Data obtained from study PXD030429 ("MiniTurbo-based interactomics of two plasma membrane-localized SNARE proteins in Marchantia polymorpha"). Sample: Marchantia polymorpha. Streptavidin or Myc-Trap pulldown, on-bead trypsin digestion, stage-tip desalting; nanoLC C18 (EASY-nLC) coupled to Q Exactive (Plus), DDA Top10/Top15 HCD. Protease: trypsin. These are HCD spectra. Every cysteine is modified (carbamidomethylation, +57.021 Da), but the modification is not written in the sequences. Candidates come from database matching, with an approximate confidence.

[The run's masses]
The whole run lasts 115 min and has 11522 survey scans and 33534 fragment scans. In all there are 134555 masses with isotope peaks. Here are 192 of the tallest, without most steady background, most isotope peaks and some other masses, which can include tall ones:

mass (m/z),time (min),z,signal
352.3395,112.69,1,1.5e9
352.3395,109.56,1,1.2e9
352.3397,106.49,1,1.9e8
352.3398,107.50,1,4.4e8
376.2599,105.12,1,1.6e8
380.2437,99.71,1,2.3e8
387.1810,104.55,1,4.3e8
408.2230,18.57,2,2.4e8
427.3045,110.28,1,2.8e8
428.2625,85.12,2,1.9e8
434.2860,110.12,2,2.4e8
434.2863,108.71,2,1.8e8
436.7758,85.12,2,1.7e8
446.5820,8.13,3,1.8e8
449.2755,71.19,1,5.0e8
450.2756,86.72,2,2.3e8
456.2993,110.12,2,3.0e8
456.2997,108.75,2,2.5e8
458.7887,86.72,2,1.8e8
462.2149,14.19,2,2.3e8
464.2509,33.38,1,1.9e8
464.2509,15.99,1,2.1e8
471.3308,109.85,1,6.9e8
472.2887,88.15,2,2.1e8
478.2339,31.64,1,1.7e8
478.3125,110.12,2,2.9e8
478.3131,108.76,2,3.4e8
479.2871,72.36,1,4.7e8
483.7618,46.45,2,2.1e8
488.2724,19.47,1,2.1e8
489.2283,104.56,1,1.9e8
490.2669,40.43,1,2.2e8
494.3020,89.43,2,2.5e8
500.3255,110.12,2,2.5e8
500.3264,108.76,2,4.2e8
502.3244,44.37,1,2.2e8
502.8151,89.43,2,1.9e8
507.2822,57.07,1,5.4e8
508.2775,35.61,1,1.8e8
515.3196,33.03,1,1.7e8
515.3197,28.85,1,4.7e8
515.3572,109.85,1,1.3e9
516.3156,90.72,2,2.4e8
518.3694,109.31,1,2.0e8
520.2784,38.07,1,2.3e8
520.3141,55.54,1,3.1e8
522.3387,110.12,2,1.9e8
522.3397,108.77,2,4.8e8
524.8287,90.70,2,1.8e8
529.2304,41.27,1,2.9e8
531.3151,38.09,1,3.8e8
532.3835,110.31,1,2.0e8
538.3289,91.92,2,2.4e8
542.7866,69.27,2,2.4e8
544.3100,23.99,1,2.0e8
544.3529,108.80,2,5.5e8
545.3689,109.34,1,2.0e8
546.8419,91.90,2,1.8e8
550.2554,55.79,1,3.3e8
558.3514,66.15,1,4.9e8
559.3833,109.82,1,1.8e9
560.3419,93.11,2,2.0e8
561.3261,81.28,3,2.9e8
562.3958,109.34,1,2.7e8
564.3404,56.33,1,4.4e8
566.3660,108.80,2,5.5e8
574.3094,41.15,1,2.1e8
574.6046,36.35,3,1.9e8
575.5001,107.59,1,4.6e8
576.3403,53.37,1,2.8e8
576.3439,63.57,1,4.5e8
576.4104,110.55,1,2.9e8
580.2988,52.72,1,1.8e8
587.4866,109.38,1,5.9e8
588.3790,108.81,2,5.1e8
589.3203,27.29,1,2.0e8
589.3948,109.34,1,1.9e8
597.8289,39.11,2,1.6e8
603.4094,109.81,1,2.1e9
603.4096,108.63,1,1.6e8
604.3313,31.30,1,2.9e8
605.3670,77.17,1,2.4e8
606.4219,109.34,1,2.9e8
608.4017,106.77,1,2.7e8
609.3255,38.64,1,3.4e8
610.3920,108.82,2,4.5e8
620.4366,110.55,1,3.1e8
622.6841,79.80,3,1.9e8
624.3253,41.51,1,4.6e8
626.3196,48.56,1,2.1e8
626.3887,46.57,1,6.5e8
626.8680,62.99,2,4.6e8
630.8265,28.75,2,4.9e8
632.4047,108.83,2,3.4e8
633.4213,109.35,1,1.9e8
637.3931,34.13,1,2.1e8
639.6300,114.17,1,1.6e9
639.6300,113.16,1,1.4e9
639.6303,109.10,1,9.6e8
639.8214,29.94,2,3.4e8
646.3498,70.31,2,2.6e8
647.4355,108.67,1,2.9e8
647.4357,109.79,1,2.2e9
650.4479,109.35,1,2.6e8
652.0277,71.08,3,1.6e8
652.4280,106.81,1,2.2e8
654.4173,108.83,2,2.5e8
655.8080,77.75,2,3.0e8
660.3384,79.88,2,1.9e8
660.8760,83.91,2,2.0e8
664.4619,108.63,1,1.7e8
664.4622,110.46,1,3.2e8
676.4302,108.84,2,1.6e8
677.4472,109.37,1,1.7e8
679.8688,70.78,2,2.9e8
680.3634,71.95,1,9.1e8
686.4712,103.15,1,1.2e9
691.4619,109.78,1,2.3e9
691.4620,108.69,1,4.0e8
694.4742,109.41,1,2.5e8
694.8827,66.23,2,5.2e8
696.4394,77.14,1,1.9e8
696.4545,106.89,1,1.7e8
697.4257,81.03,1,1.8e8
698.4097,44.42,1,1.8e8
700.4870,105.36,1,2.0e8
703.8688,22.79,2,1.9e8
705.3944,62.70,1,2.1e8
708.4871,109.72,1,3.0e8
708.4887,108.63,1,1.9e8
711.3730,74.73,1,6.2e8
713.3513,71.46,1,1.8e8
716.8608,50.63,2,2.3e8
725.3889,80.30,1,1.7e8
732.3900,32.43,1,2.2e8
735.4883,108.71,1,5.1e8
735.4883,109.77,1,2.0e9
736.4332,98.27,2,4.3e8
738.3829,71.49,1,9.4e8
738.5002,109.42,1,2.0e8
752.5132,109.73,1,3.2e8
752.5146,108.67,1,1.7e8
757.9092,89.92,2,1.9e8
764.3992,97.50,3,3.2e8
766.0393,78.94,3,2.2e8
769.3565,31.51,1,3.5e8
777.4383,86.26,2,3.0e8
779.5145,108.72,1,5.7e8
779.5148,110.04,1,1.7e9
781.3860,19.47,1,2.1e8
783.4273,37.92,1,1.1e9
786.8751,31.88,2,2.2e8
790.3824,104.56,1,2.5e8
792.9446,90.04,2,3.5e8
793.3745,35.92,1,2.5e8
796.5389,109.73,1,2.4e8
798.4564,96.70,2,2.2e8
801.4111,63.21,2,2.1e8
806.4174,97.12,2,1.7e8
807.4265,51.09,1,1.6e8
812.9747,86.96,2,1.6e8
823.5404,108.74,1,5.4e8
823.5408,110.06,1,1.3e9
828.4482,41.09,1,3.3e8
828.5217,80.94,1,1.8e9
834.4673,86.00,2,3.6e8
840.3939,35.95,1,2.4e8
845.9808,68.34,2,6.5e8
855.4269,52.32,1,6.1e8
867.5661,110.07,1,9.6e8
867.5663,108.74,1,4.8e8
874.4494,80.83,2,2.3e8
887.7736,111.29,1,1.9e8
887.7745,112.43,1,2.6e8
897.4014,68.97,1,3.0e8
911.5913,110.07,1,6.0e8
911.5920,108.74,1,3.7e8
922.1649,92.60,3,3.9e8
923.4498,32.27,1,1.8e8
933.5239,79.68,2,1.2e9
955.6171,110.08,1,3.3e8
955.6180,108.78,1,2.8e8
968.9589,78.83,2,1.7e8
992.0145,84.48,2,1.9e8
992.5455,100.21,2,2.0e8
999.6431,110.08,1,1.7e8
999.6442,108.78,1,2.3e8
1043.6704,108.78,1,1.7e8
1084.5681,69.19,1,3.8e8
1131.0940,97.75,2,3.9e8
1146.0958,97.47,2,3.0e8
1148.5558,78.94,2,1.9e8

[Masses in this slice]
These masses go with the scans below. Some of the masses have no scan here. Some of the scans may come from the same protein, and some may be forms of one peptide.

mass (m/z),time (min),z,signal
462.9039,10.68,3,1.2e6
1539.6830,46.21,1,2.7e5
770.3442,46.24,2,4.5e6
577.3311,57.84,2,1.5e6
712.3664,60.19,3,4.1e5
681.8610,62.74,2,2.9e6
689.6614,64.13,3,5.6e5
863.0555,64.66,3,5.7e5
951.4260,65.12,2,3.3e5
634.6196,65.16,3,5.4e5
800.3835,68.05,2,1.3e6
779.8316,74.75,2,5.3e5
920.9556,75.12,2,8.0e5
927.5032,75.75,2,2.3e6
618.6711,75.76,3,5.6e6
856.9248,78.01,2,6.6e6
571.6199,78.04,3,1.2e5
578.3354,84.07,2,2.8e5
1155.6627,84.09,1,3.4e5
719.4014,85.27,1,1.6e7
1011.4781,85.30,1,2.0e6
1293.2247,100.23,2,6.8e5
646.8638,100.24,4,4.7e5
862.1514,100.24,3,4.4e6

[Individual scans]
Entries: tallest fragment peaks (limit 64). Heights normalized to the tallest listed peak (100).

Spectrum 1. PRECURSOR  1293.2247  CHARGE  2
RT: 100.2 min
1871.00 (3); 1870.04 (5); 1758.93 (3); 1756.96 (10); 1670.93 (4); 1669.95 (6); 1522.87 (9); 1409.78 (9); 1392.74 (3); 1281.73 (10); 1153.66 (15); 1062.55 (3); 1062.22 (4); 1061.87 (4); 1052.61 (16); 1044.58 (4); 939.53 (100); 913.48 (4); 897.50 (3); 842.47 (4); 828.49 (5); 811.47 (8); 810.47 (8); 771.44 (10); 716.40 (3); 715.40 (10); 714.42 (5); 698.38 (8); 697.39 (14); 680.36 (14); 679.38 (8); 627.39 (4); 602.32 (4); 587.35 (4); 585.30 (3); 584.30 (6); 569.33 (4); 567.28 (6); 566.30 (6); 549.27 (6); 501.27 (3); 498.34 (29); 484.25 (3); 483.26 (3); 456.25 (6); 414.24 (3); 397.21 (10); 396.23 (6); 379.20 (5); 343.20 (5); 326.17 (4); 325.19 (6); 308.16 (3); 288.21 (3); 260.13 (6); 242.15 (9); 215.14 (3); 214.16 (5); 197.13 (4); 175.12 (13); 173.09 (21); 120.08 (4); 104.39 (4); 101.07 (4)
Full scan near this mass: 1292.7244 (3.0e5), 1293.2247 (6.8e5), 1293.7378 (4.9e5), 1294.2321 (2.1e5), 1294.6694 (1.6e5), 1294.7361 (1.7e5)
Possible identities: {"QLTASTLISFLQQTLPAGSEPLLR at M+1": "firm"}
From: PCI domain-containing protein (AXG93_4170s1120, A0A176VMY3)
Annotation:
m/z 939.53: y9
m/z 498.34: y4
m/z 173.09: int(TA)
m/z 1052.61: y10
m/z 1153.66: y11
m/z 697.39: b7-H2O
m/z 175.12: y1
m/z 1281.73: y12
m/z 771.44: y7
m/z 1756.96: y16
m/z 397.21: b4-NH3
m/z 715.40: b7
m/z 1409.78: y13
m/z 242.15: b2
m/z 1522.87: y14
m/z 698.38: b7-NH3
m/z 810.47: b8-H2O
m/z 811.47: b8-NH3
m/z 260.13: int(TAS)
m/z 584.30: b6-H2O
m/z 396.23: b4-H2O
m/z 325.19: b3-H2O
m/z 828.49: b8
m/z 214.16: a2
m/z 1870.04: y17
m/z 343.20: b3
m/z 714.42: y6
m/z 627.39: y5
m/z 101.07: a1
m/z 602.32: b6
m/z 120.08: immonium F
m/z 1044.58: b10-H2O
m/z 197.13: int(LT-H2O)
m/z 326.17: b3-NH3
m/z 842.47: y8
m/z 483.26: b5-H2O
m/z 414.24: b4
m/z 897.50: b9-H2O
m/z 288.21: y2
m/z 501.27: b5
m/z 585.30: b6-NH3
m/z 484.25: b5-NH3
m/z 215.14: int(LT)

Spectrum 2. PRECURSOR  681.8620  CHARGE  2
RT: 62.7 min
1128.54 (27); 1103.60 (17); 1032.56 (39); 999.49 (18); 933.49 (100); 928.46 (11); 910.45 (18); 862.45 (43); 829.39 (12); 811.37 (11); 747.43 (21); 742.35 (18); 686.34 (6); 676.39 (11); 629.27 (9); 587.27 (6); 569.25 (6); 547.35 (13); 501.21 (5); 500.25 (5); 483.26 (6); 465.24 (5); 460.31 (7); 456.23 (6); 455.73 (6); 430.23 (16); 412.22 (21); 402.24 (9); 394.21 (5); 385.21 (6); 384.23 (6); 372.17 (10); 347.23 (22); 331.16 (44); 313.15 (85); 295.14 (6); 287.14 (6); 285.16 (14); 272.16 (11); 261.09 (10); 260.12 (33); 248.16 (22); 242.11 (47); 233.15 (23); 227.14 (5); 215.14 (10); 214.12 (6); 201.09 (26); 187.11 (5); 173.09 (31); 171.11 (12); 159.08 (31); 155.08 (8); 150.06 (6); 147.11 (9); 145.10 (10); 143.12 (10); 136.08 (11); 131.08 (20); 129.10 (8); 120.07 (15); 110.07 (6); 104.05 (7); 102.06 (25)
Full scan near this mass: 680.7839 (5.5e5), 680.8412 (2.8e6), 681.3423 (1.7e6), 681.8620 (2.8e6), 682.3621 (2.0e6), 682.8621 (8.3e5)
Possible identities: {"SATAVADAESIVTK": "firm"}
From: PCI domain-containing protein (AXG93_4170s1120, A0A176VMY3)
Annotation:
m/z 933.49: y9
m/z 313.15: b4-H2O
m/z 242.11: b3-H2O
m/z 331.16: b4
m/z 862.45: y8
m/z 1032.56: y10
m/z 260.12: b3
m/z 173.09: int(AT)
m/z 159.08: b2
m/z 201.09: int(AE)
m/z 102.06: immonium E
m/z 347.23: y3
m/z 248.16: y2
m/z 747.43: y7
m/z 412.22: b5-H2O
m/z 131.08: a2
m/z 1103.60: y11
m/z 430.23: b5
m/z 547.35: y5
m/z 171.11: int(AV)
m/z 272.16: int(TAV)
m/z 676.39: y6
m/z 145.10: int(AT-CO)
m/z 143.12: int(AV-CO)
m/z 147.11: y1
m/z 155.08: int(AT-H2O)
m/z 129.10: y1-H2O
m/z 460.31: y4
m/z 483.26: b6-H2O

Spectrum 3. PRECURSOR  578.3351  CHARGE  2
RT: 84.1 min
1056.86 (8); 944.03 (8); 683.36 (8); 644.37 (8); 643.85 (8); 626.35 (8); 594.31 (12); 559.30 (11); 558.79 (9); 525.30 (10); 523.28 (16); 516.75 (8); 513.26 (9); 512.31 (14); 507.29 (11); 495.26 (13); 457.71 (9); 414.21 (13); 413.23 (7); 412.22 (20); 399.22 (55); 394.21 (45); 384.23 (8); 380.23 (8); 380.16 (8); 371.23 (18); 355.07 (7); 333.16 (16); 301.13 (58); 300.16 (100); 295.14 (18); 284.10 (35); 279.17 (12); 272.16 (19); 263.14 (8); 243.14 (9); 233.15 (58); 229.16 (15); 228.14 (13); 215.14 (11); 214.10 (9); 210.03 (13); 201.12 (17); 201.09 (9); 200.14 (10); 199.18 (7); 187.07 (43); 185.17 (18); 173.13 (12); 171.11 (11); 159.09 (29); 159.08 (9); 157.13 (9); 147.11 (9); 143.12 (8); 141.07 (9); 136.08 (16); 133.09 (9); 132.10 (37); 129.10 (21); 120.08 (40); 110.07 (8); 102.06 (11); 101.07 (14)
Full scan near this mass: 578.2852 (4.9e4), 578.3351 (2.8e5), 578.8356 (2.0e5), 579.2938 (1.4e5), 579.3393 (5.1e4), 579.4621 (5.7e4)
Possible identities: {"GEIVIGGPTVTL": "firm"}
From: AMP-dependent synthetase/ligase domain-containing protein (AXG93_4689s1420, A0A176WMJ8)
Annotation:
m/z 300.16: b3
m/z 233.15: y2
m/z 399.22: b4
m/z 187.07: b2
m/z 132.10: y1
m/z 272.16: a3
m/z 371.23: a4
m/z 512.31: b5
m/z 228.14: int(IGG)
m/z 102.06: immonium E
m/z 215.14: y2-H2O
m/z 159.08: a2
m/z 626.35: b7
m/z 644.37: y7

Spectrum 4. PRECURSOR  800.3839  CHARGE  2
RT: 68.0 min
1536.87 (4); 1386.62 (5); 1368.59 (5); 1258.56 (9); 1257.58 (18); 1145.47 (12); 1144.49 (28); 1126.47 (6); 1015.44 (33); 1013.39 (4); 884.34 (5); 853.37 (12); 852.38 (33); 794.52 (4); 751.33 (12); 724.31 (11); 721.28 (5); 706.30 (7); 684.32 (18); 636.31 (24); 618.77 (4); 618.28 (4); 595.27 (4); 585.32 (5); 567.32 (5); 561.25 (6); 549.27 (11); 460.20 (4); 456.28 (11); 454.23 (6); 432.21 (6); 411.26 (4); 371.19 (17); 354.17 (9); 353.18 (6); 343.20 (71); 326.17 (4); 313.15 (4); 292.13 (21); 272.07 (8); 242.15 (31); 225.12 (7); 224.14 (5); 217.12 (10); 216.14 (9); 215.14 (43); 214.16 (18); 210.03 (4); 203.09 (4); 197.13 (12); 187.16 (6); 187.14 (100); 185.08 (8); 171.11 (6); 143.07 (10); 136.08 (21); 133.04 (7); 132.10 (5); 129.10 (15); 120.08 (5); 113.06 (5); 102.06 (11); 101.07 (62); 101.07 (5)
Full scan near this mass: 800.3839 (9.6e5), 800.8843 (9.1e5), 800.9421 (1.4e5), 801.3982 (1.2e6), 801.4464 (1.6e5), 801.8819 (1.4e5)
Possible identities: {"TIQLEYTDSKECL": "firm"}
From: PCI domain-containing protein (AXG93_4170s1120, A0A176VMY3)
Annotation:
m/z 187.14: a2
m/z 343.20: b3
m/z 101.07: immonium Q
m/z 215.14: b2
m/z 852.38: y7
m/z 1015.44: y8
m/z 242.15: int(IQ)
m/z 1144.49: y9
m/z 636.31: y5
m/z 292.13: y2
m/z 136.08: immonium Y
m/z 214.16: int(IQ-CO)
m/z 1257.58: y10
m/z 684.32: y11-H2O++
m/z 371.19: int(QLE)
m/z 197.13: b2-H2O
m/z 751.33: y6
m/z 549.27: y4
m/z 456.28: b4
m/z 102.06: immonium E
m/z 216.14: int(SK)
m/z 133.04: immonium C(cam)
m/z 1126.47: y9-H2O
m/z 432.21: int(TDSK)
m/z 353.18: int(QLE-H2O)
m/z 585.32: b5
m/z 1368.59: y11-NH3
m/z 132.10: y1
m/z 567.32: b5-H2O
m/z 618.28: y5-H2O
m/z 326.17: b3-NH3

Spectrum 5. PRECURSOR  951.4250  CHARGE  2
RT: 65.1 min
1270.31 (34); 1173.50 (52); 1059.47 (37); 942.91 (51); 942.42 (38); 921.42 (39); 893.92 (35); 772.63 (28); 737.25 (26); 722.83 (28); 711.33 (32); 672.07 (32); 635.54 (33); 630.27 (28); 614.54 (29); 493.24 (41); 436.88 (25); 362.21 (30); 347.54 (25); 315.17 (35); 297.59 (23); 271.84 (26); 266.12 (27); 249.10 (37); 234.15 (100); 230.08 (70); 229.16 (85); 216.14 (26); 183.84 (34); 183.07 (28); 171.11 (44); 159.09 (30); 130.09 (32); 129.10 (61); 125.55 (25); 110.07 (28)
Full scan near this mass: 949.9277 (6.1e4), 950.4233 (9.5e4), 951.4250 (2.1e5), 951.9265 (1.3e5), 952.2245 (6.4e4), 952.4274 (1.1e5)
Possible identities: {"DGGIDATVDHANGWMQSK": "firm"}
From: PCI domain-containing protein (AXG93_4170s1120, A0A176VMY3)
Annotation:
m/z 234.15: y2
m/z 230.08: b3
m/z 129.10: y1-H2O
m/z 1173.50: y10
m/z 942.91: precursor-NH3++
m/z 171.11: int(GI)
m/z 493.24: y4
m/z 921.42: y8
m/z 942.42: precursor-H2O++
m/z 893.92: y17++
m/z 711.33: b8-H2O
m/z 130.09: y1-NH3
m/z 362.21: y3
m/z 159.09: immonium W
m/z 722.83: y13++
m/z 110.07: immonium H
m/z 630.27: b7
m/z 216.14: y2-H2O

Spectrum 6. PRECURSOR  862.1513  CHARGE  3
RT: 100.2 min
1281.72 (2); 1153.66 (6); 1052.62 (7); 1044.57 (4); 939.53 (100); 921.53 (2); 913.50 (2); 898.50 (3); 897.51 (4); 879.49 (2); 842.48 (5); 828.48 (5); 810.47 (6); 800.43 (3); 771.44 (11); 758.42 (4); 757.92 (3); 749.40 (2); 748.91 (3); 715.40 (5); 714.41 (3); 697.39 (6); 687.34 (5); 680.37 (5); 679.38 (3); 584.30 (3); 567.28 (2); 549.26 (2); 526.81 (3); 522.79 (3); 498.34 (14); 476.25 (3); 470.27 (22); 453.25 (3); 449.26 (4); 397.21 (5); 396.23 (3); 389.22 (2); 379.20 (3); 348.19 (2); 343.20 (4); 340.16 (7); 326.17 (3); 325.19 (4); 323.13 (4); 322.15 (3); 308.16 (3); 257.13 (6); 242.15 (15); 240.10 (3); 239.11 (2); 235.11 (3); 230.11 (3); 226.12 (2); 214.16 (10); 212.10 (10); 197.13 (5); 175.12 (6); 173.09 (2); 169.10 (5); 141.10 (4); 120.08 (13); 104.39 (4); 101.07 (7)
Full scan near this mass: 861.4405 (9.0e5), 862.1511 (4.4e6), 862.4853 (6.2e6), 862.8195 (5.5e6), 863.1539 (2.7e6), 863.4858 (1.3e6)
Possible identities: {"QLTASTLISFLQQTLPAGSEPLLR": "firm"}
From: PCI domain-containing protein (AXG93_4170s1120, A0A176VMY3)
Annotation:
m/z 939.53: y9
m/z 470.27: y9++
m/z 242.15: b2
m/z 498.34: y4
m/z 120.08: immonium F
m/z 771.44: y7
m/z 214.16: a2
m/z 212.10: int(QT-H2O)
m/z 1052.62: y10
m/z 101.07: a1
m/z 810.47: b8-H2O
m/z 1153.66: y11
m/z 257.13: int(QQ)
m/z 175.12: y1
m/z 697.39: b7-H2O
m/z 842.48: y8
m/z 169.10: int(PA)
m/z 397.21: b4-NH3
m/z 715.40: b7
m/z 828.48: b8
m/z 141.10: int(PA-CO)
m/z 343.20: b3
m/z 897.51: b9-H2O
m/z 325.19: b3-H2O
m/z 1044.57: b10-H2O
m/z 230.11: int(QT)
m/z 235.11: int(SF)
m/z 326.17: b3-NH3
m/z 584.30: b6-H2O
m/z 714.41: y6
m/z 526.81: y10++
m/z 396.23: b4-H2O
m/z 476.25: int(SFLQ)
m/z 348.19: int(ISF)
m/z 226.12: int(PAG)
m/z 1281.72: y12
m/z 389.22: int(FLQ)
m/z 173.09: int(TA)

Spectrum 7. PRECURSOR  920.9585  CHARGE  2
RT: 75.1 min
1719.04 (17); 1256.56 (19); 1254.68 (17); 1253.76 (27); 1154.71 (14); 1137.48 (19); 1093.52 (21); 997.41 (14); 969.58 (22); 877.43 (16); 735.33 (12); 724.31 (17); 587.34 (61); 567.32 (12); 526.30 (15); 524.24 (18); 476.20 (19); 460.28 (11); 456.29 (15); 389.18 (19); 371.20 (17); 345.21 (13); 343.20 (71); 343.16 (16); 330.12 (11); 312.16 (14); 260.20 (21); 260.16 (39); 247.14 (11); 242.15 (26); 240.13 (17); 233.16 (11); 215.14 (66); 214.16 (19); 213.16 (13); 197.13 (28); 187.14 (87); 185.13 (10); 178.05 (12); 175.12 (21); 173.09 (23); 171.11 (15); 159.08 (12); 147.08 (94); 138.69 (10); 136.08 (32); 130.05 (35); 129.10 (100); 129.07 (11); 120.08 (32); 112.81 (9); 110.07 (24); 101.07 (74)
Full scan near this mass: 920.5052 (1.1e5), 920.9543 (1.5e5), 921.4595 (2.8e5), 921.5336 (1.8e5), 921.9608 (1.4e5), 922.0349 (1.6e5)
Relative to scan 4, this peptide measures about 241.15 Da heavier. Recurring here: scan 4's b2, b3 and b4. Shifted by that mass: that scan's y7 to 1093.52 (y9 here), y8 to 1256.56 (y10 here).
Possible identities: {"TIQLEYTDSKECLLQ": "firm"}
From: PCI domain-containing protein (AXG93_4170s1120, A0A176VMY3)
Annotation:
m/z 147.08: y1
m/z 187.14: a2
m/z 101.07: immonium Q
m/z 343.20: b3
m/z 215.14: b2
m/z 260.16: y2
m/z 130.05: y1-NH3
m/z 136.08: immonium Y
m/z 197.13: b2-H2O
m/z 242.15: y2-H2O
m/z 1093.52: y9
m/z 1256.56: y10
m/z 371.20: int(QLE)
m/z 877.43: y7
m/z 456.29: b4
m/z 567.32: b5-H2O
m/z 129.07: y1-H2O

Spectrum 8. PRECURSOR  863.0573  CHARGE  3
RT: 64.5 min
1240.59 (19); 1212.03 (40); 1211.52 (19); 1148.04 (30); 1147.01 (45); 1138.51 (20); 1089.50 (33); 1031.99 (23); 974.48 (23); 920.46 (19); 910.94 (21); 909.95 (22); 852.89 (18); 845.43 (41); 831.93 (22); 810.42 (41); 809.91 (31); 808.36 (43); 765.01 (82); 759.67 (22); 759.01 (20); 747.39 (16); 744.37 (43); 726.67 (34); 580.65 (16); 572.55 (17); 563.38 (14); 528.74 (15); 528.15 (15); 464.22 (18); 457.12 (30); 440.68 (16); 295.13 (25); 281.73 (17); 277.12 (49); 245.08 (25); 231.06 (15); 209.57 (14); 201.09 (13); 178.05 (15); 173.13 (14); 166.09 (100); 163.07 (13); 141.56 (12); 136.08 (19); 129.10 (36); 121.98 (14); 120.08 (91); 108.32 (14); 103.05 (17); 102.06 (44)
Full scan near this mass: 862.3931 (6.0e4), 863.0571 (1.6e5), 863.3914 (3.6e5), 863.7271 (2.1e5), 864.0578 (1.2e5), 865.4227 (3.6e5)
Possible identities: {"ERQQQEQELAKHIAEEDDDEF": "firm"}
From: PCI domain-containing protein (AXG93_4170s1120, A0A176VMY3)
Annotation:
m/z 166.09: y1
m/z 120.08: immonium F
m/z 277.12: y2-H2O
m/z 1147.01: b19++
m/z 102.06: a1
m/z 744.37: b12-H2O++
m/z 845.43: b14++
m/z 810.42: b13++ 13C
m/z 1212.03: b20++ 13C
m/z 1089.50: b18++
m/z 809.91: b13++
m/z 245.08: int(ED)
m/z 295.13: y2
m/z 974.48: b16++
m/z 1031.99: b17++
m/z 909.95: b15++
m/z 1138.51: b19-NH3++
m/z 1240.59: b10
m/z 1211.52: b20++
m/z 464.22: b7++
m/z 231.06: int(DD)
m/z 528.74: b8++

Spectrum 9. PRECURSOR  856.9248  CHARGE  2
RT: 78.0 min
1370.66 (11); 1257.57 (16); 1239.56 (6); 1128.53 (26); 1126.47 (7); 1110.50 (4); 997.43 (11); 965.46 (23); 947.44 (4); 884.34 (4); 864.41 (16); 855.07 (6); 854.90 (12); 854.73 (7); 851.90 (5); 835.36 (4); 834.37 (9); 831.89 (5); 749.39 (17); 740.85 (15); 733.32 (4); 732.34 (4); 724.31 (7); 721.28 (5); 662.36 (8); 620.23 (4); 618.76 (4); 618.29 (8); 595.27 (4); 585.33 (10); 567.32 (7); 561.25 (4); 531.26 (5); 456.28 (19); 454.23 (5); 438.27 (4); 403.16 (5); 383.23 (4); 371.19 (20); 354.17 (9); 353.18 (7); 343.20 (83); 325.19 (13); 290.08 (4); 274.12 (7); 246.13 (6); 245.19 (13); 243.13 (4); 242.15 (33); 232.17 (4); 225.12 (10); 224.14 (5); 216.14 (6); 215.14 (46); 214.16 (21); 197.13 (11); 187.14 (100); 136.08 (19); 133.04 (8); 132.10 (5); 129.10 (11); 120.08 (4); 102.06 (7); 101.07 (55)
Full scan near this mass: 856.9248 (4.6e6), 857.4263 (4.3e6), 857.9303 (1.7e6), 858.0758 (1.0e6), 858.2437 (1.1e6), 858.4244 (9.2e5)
Against scan 4, this peptide measures about 113.08 Da heavier. Shared peaks include scan 4's b2, b3, b4, b5 and y1. Shifted by that mass: scan 4's y4 to 662.36 (y5 here), y5 to 749.39 (y6 here), y6 to 864.41 (y7 here), y7 to 965.46 (y8 here), y8 to 1128.53 (y9 here).
Possible identities: {"TIQLEYTDSKECLL": "firm"}
From: PCI domain-containing protein (AXG93_4170s1120, A0A176VMY3)
Annotation:
m/z 187.14: a2
m/z 343.20: b3
m/z 101.07: immonium Q
m/z 215.14: b2
m/z 242.15: int(IQ)
m/z 1128.53: y9
m/z 965.46: y8
m/z 214.16: int(IQ-CO)
m/z 371.19: int(QLE)
m/z 136.08: immonium Y
m/z 456.28: b4
m/z 749.39: y6
m/z 864.41: y7
m/z 1257.57: y10
m/z 740.85: y12-H2O++
m/z 245.19: y2
m/z 325.19: b3-H2O
m/z 197.13: b2-H2O
m/z 1370.66: y11
m/z 585.33: b5
m/z 225.12: int(LE-H2O)
m/z 133.04: immonium C(cam)
m/z 662.36: y5
m/z 274.12: int(CL)
m/z 102.06: immonium E
m/z 353.18: int(QLE-H2O)
m/z 567.32: b5-H2O
m/z 1239.56: y10-H2O
m/z 246.13: int(CL-CO)
m/z 403.16: int(ECL)
m/z 132.10: y1
m/z 531.26: int(KECL)
m/z 290.08: int(EC)
m/z 438.27: b4-H2O
m/z 243.13: int(LE)
m/z 947.44: b8-NH3

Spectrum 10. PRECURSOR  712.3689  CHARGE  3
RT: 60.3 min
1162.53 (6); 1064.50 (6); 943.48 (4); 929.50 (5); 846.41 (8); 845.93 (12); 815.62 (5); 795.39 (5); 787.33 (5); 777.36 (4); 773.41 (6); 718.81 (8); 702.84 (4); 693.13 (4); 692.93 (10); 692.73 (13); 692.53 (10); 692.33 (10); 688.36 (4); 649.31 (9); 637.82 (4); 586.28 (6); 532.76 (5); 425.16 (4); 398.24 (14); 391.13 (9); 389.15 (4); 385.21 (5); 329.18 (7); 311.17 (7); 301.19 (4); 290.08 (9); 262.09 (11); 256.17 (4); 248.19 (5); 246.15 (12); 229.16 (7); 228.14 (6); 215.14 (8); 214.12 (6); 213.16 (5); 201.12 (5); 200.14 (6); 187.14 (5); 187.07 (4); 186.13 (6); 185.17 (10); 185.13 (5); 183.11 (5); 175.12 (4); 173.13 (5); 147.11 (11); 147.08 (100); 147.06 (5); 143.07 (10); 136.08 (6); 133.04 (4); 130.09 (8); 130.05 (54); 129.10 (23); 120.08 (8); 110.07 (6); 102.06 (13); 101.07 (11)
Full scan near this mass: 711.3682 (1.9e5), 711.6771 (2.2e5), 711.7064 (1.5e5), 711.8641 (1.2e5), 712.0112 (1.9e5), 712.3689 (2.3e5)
Possible identities: unknown

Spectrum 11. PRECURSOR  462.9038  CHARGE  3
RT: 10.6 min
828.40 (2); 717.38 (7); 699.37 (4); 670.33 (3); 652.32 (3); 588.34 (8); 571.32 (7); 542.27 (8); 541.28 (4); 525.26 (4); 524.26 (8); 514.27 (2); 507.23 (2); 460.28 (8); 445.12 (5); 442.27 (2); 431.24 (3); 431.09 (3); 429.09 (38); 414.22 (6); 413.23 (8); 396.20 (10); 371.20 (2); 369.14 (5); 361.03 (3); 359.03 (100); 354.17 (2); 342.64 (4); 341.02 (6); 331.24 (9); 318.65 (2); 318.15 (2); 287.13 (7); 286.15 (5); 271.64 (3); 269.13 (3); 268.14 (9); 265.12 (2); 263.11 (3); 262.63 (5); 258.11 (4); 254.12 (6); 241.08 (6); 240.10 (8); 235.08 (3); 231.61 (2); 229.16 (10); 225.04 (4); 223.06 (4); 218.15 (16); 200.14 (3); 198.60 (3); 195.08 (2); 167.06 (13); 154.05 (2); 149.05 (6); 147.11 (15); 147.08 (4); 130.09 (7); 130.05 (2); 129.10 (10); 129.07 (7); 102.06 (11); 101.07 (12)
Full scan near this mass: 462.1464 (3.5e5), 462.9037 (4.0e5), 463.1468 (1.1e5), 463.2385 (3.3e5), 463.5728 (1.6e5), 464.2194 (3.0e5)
Possible identities: {"ERQQQEQELAK": "firm"}
From: PCI domain-containing protein (AXG93_4170s1120, A0A176VMY3)
Annotation:
m/z 218.15: y2
m/z 147.11: y1
m/z 101.07: immonium Q
m/z 102.06: a1
m/z 129.10: y1-H2O
m/z 396.20: b3-H2O
m/z 331.24: y3
m/z 268.14: b2-H2O
m/z 542.27: b4
m/z 588.34: y5
m/z 460.28: y4
m/z 524.26: b4-H2O
m/z 413.23: int(RQQ)
m/z 717.38: y6
m/z 571.32: y5-NH3
m/z 130.09: y1-NH3
m/z 414.22: b3
m/z 262.63: b4-H2O++
m/z 286.15: b2
m/z 541.28: int(RQQQ)
m/z 699.37: y6-H2O
m/z 269.13: b2-NH3
m/z 670.33: b5
m/z 652.32: b5-H2O
m/z 198.60: b3-H2O++
m/z 200.14: y2-H2O
m/z 271.64: b4++
m/z 828.40: y7-NH3
m/z 371.20: int(QEL)
m/z 442.27: y4-H2O
m/z 514.27: a4

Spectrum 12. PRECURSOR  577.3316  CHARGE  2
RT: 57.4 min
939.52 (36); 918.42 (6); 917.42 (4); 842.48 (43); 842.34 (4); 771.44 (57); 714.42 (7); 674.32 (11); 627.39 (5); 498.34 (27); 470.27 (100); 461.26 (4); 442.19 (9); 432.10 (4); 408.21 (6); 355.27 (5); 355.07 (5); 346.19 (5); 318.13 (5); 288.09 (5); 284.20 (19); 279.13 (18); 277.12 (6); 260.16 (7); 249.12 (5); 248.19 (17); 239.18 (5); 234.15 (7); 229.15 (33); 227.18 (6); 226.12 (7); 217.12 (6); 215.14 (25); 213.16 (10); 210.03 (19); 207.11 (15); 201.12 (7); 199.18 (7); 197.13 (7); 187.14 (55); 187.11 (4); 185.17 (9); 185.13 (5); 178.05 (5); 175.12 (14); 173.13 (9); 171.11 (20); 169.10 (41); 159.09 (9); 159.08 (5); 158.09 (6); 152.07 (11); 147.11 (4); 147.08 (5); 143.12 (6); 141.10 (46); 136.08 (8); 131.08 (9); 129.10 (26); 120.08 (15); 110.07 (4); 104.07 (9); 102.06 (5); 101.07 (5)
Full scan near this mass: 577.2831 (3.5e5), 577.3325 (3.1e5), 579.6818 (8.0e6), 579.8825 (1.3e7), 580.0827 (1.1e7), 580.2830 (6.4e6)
Relative to scan 6, the neutral mass is about 1430.78 Da lighter. The peaks in common include that scan's y1, y4, y6, y7, y8, y9 and y9++.
Possible identities: {"TLPAGSEPLLR": "firm"}
From: PCI domain-containing protein (AXG93_4170s1120, A0A176VMY3)
Annotation:
m/z 470.27: y9++
m/z 771.44: y7
m/z 187.14: a2
m/z 141.10: int(PA-CO)
m/z 842.48: y8
m/z 169.10: int(PA)
m/z 939.52: y9
m/z 498.34: y4
m/z 215.14: b2
m/z 284.20: a3
m/z 175.12: y1
m/z 442.19: int(PAGSE)
m/z 226.12: int(PAG)
m/z 199.18: int(LL-CO)
m/z 197.13: b2-H2O
m/z 714.42: y6
m/z 158.09: y1-NH3
m/z 227.18: int(LL)
m/z 627.39: y5
m/z 102.06: immonium E
m/z 461.26: y9-H2O++

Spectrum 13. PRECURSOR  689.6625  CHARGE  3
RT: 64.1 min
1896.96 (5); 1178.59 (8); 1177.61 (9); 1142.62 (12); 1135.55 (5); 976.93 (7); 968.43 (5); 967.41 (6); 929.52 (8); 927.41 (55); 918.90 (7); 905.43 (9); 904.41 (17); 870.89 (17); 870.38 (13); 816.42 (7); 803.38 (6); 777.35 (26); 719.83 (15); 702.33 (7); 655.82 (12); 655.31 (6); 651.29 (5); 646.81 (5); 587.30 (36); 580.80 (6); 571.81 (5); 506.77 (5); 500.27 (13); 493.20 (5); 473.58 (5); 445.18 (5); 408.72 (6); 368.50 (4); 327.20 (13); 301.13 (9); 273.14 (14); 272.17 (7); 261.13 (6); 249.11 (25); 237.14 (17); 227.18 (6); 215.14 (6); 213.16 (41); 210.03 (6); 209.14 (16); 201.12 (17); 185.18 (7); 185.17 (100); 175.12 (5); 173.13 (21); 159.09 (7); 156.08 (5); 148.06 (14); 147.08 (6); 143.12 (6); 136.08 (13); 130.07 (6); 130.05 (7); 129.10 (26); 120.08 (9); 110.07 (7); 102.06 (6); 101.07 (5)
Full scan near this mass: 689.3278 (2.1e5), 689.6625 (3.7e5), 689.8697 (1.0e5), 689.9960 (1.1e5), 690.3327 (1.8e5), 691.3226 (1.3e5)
Possible identities: {"LVNWDEGGYKTTDSPMPR at M+1": "firm"}
From: AMP-dependent synthetase/ligase domain-containing protein (AXG93_4689s1420, A0A176WMJ8)
Annotation:
m/z 185.17: a2
m/z 927.41: y16++
m/z 213.16: b2
m/z 587.30: y5
m/z 777.35: y14++
m/z 904.41: y8
m/z 870.89: y15++ 13C
m/z 719.83: y13++
m/z 273.14: int(NW-CO)
m/z 327.20: b3
m/z 870.38: y15++
m/z 500.27: y4
m/z 136.08: immonium Y
m/z 655.82: y12++ 13C
m/z 301.13: int(NW)
m/z 918.90: y16-NH3++
m/z 159.09: immonium W
m/z 272.17: y2
m/z 976.93: y17++
m/z 702.33: y6
m/z 803.38: y7
m/z 102.06: immonium E
m/z 655.31: y12++
m/z 175.12: y1
m/z 646.81: y12-NH3++
m/z 968.43: y17-NH3++

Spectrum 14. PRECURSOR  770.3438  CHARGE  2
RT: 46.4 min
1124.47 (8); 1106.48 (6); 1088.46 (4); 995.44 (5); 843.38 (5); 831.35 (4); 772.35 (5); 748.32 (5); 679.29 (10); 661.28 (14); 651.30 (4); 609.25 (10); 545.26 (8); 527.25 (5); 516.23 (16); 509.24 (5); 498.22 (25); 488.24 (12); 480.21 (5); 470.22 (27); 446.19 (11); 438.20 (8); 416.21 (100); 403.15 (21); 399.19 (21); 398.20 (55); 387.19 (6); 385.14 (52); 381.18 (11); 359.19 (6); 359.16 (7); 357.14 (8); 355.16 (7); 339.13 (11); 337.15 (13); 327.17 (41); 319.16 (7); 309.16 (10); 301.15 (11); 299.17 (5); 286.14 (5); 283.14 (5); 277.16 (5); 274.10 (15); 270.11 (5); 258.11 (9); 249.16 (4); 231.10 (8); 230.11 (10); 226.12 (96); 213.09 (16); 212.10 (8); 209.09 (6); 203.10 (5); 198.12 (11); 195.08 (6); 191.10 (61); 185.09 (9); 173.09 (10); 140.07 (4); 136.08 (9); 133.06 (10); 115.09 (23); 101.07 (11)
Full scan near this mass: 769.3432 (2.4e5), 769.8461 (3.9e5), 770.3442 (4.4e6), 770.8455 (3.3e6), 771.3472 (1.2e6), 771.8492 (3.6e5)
Possible identities: {"ETGDIYSTQEPQTA": "firm"}
From: PCI domain-containing protein (AXG93_4170s1120, A0A176VMY3)
Annotation:
m/z 416.21: y4
m/z 226.12: int(PQ)
m/z 191.10: y2
m/z 398.20: y4-H2O
m/z 385.14: b4-H2O
m/z 327.17: int(PQT)
m/z 498.22: b5-H2O
m/z 403.15: b4
m/z 399.19: y4-NH3
m/z 213.09: b2-H2O
m/z 516.23: b5
m/z 274.10: int(TGD)
m/z 661.28: b6-H2O
m/z 337.15: int(QEP-H2O)
m/z 488.24: a5
m/z 446.19: int(STQE)
m/z 301.15: y3-H2O
m/z 198.12: int(PQ-CO)
m/z 101.07: immonium Q
m/z 230.11: int(TQ)
m/z 679.29: b6
m/z 309.16: int(PQT-H2O)
m/z 173.09: y2-H2O
m/z 258.11: int(QE)
m/z 136.08: immonium Y
m/z 231.10: b2
m/z 1124.47: b10
m/z 545.26: y5
m/z 212.10: int(TQ-H2O)
m/z 319.16: y3
m/z 355.16: int(QEP)
m/z 359.16: int(TQE)
m/z 387.19: int(TGDI)
m/z 1106.48: b10-H2O
m/z 748.32: b7-H2O
m/z 995.44: b9
m/z 286.14: int(GDI)
m/z 203.10: a2
m/z 277.16: int(IY)
m/z 480.21: int(YSTQ)
m/z 270.11: b3-H2O
m/z 843.38: y8-H2O
m/z 527.25: y5-H2O
m/z 651.30: a6
m/z 249.16: int(IY-CO)

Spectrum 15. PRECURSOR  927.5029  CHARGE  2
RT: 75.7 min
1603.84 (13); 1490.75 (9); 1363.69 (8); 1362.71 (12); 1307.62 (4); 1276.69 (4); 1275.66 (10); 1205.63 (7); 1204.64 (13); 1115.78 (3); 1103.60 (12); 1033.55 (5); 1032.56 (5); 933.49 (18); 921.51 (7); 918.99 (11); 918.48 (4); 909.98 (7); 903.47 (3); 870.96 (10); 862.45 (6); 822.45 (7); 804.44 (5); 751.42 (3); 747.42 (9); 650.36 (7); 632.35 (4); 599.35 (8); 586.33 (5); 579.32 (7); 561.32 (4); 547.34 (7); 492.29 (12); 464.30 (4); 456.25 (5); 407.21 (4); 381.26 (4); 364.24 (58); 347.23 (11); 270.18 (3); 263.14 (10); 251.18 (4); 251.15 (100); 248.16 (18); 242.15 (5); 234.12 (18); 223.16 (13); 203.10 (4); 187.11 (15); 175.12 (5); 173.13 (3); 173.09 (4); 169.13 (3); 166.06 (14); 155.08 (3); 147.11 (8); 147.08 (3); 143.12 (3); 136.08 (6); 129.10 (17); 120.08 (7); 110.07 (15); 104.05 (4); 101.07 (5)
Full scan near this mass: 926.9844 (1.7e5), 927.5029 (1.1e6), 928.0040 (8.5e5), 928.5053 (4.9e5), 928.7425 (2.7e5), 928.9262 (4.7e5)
Compared with scan 2, the neutral mass is about 491.28 Da heavier. Recurring here: that scan's y2, y3, y5, y7, y8, y9, y10 and y11. Shifted by that mass: scan 2's b2 to 650.36 (b6 here), b3 to 751.42 (b7 here), b4 to 822.45 (b8 here), b5 to 921.51 (b9 here).
Possible identities: {"LHLQSATAVADAESIVTK": "firm"}
From: PCI domain-containing protein (AXG93_4170s1120, A0A176VMY3)
Annotation:
m/z 251.15: b2
m/z 364.24: b3
m/z 933.49: y9
m/z 248.16: y2
m/z 129.10: y1-H2O
m/z 110.07: immonium H
m/z 1204.64: y12
m/z 1603.84: y16
m/z 223.16: a2
m/z 1103.60: y11
m/z 1362.71: y14
m/z 492.29: b4
m/z 918.99: precursor-NH3++
m/z 347.23: y3
m/z 870.96: y17++
m/z 1275.66: y13
m/z 1490.75: y15
m/z 747.42: y7
m/z 147.11: y1
m/z 650.36: b6
m/z 921.51: b9
m/z 822.45: b8
m/z 547.34: y5
m/z 579.32: b5
m/z 862.45: y8
m/z 101.07: immonium Q
m/z 1032.56: y10
m/z 804.44: b8-H2O
m/z 242.15: int(LQ)
m/z 561.32: b5-H2O
m/z 173.09: int(AT)
m/z 918.48: precursor-H2O++
m/z 632.35: b6-H2O
m/z 155.08: int(AT-H2O)
m/z 751.42: b7

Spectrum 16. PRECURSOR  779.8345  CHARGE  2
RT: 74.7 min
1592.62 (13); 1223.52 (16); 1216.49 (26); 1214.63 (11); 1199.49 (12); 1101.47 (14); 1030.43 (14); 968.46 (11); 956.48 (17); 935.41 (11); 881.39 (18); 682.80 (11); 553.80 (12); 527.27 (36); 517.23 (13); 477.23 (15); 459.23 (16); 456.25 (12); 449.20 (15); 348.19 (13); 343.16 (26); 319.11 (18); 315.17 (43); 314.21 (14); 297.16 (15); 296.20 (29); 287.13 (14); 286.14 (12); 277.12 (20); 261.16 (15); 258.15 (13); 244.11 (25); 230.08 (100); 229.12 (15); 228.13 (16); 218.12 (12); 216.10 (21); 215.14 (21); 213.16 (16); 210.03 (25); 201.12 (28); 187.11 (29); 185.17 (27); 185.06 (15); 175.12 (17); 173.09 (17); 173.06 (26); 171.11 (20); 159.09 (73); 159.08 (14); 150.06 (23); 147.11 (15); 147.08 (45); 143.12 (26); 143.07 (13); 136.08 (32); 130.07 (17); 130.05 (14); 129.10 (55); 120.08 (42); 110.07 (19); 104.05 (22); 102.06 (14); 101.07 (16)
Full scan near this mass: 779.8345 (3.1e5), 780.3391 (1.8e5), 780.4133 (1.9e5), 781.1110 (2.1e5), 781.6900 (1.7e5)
Possible identities: {"DGGIDATVDHANGWM": "firm"}
From: PCI domain-containing protein (AXG93_4170s1120, A0A176VMY3)
Annotation:
m/z 230.08: b3
m/z 159.09: immonium W
m/z 315.17: a4
m/z 1216.49: y11
m/z 343.16: b4
m/z 173.06: b2
m/z 150.06: y1
m/z 104.05: immonium M
m/z 110.07: immonium H
m/z 228.13: int(GGI)
m/z 1223.52: b13
m/z 1030.43: y9
m/z 1101.47: y10
m/z 1199.49: y11-NH3

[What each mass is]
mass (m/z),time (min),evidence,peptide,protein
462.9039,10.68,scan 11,ERQQQEQELAK,PCI domain-containing protein (A0A176VMY3)
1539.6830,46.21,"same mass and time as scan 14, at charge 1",ETGDIYSTQEPQTA,PCI domain-containing protein (A0A176VMY3)
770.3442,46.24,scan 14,ETGDIYSTQEPQTA,PCI domain-containing protein (A0A176VMY3)
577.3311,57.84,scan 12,TLPAGSEPLLR,PCI domain-containing protein (A0A176VMY3)
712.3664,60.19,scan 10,unknown,-
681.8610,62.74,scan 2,SATAVADAESIVTK,PCI domain-containing protein (A0A176VMY3)
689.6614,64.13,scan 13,LVNWDEGGYKTTDSPMPR at M+1,AMP-dependent synthetase/ligase domain-containing protein (A0A176WMJ8)
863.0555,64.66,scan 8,ERQQQEQELAKHIAEEDDDEF,PCI domain-containing protein (A0A176VMY3)
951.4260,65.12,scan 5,DGGIDATVDHANGWMQSK,PCI domain-containing protein (A0A176VMY3)
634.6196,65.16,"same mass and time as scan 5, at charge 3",DGGIDATVDHANGWMQSK,PCI domain-containing protein (A0A176VMY3)
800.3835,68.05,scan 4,TIQLEYTDSKECL,PCI domain-containing protein (A0A176VMY3)
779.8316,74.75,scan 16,DGGIDATVDHANGWM,PCI domain-containing protein (A0A176VMY3)
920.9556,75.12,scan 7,TIQLEYTDSKECLLQ,PCI domain-containing protein (A0A176VMY3)
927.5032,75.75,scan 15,LHLQSATAVADAESIVTK,PCI domain-containing protein (A0A176VMY3)
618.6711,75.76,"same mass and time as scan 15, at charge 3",LHLQSATAVADAESIVTK,PCI domain-containing protein (A0A176VMY3)
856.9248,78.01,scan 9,TIQLEYTDSKECLL,PCI domain-containing protein (A0A176VMY3)
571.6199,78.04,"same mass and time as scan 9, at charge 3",TIQLEYTDSKECLL,PCI domain-containing protein (A0A176VMY3)
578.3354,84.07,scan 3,GEIVIGGPTVTL,AMP-dependent synthetase/ligase domain-containing protein (A0A176WMJ8)
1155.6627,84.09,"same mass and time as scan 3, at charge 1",GEIVIGGPTVTL,AMP-dependent synthetase/ligase domain-containing protein (A0A176WMJ8)
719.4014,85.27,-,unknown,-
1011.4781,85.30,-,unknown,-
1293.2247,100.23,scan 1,QLTASTLISFLQQTLPAGSEPLLR at M+1,PCI domain-containing protein (A0A176VMY3)
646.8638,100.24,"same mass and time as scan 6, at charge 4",QLTASTLISFLQQTLPAGSEPLLR,PCI domain-containing protein (A0A176VMY3)
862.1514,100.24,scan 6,QLTASTLISFLQQTLPAGSEPLLR,PCI domain-containing protein (A0A176VMY3)

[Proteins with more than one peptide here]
- Scans 1, 2, 4, 5, 6, 7, 8, 9, 11, 12, 14, 15 and 16: 12 peptides of PCI domain-containing protein (AXG93_4170s1120, A0A176VMY3). These scans cover residues 478-501, 671-685, 799-816, 820-851 and 889-909 of its 909 residues.
- Scans 3 and 13: 2 peptides of AMP-dependent synthetase/ligase domain-containing protein (AXG93_4689s1420, A0A176WMJ8). These scans cover residues 629-658 of its 840 residues.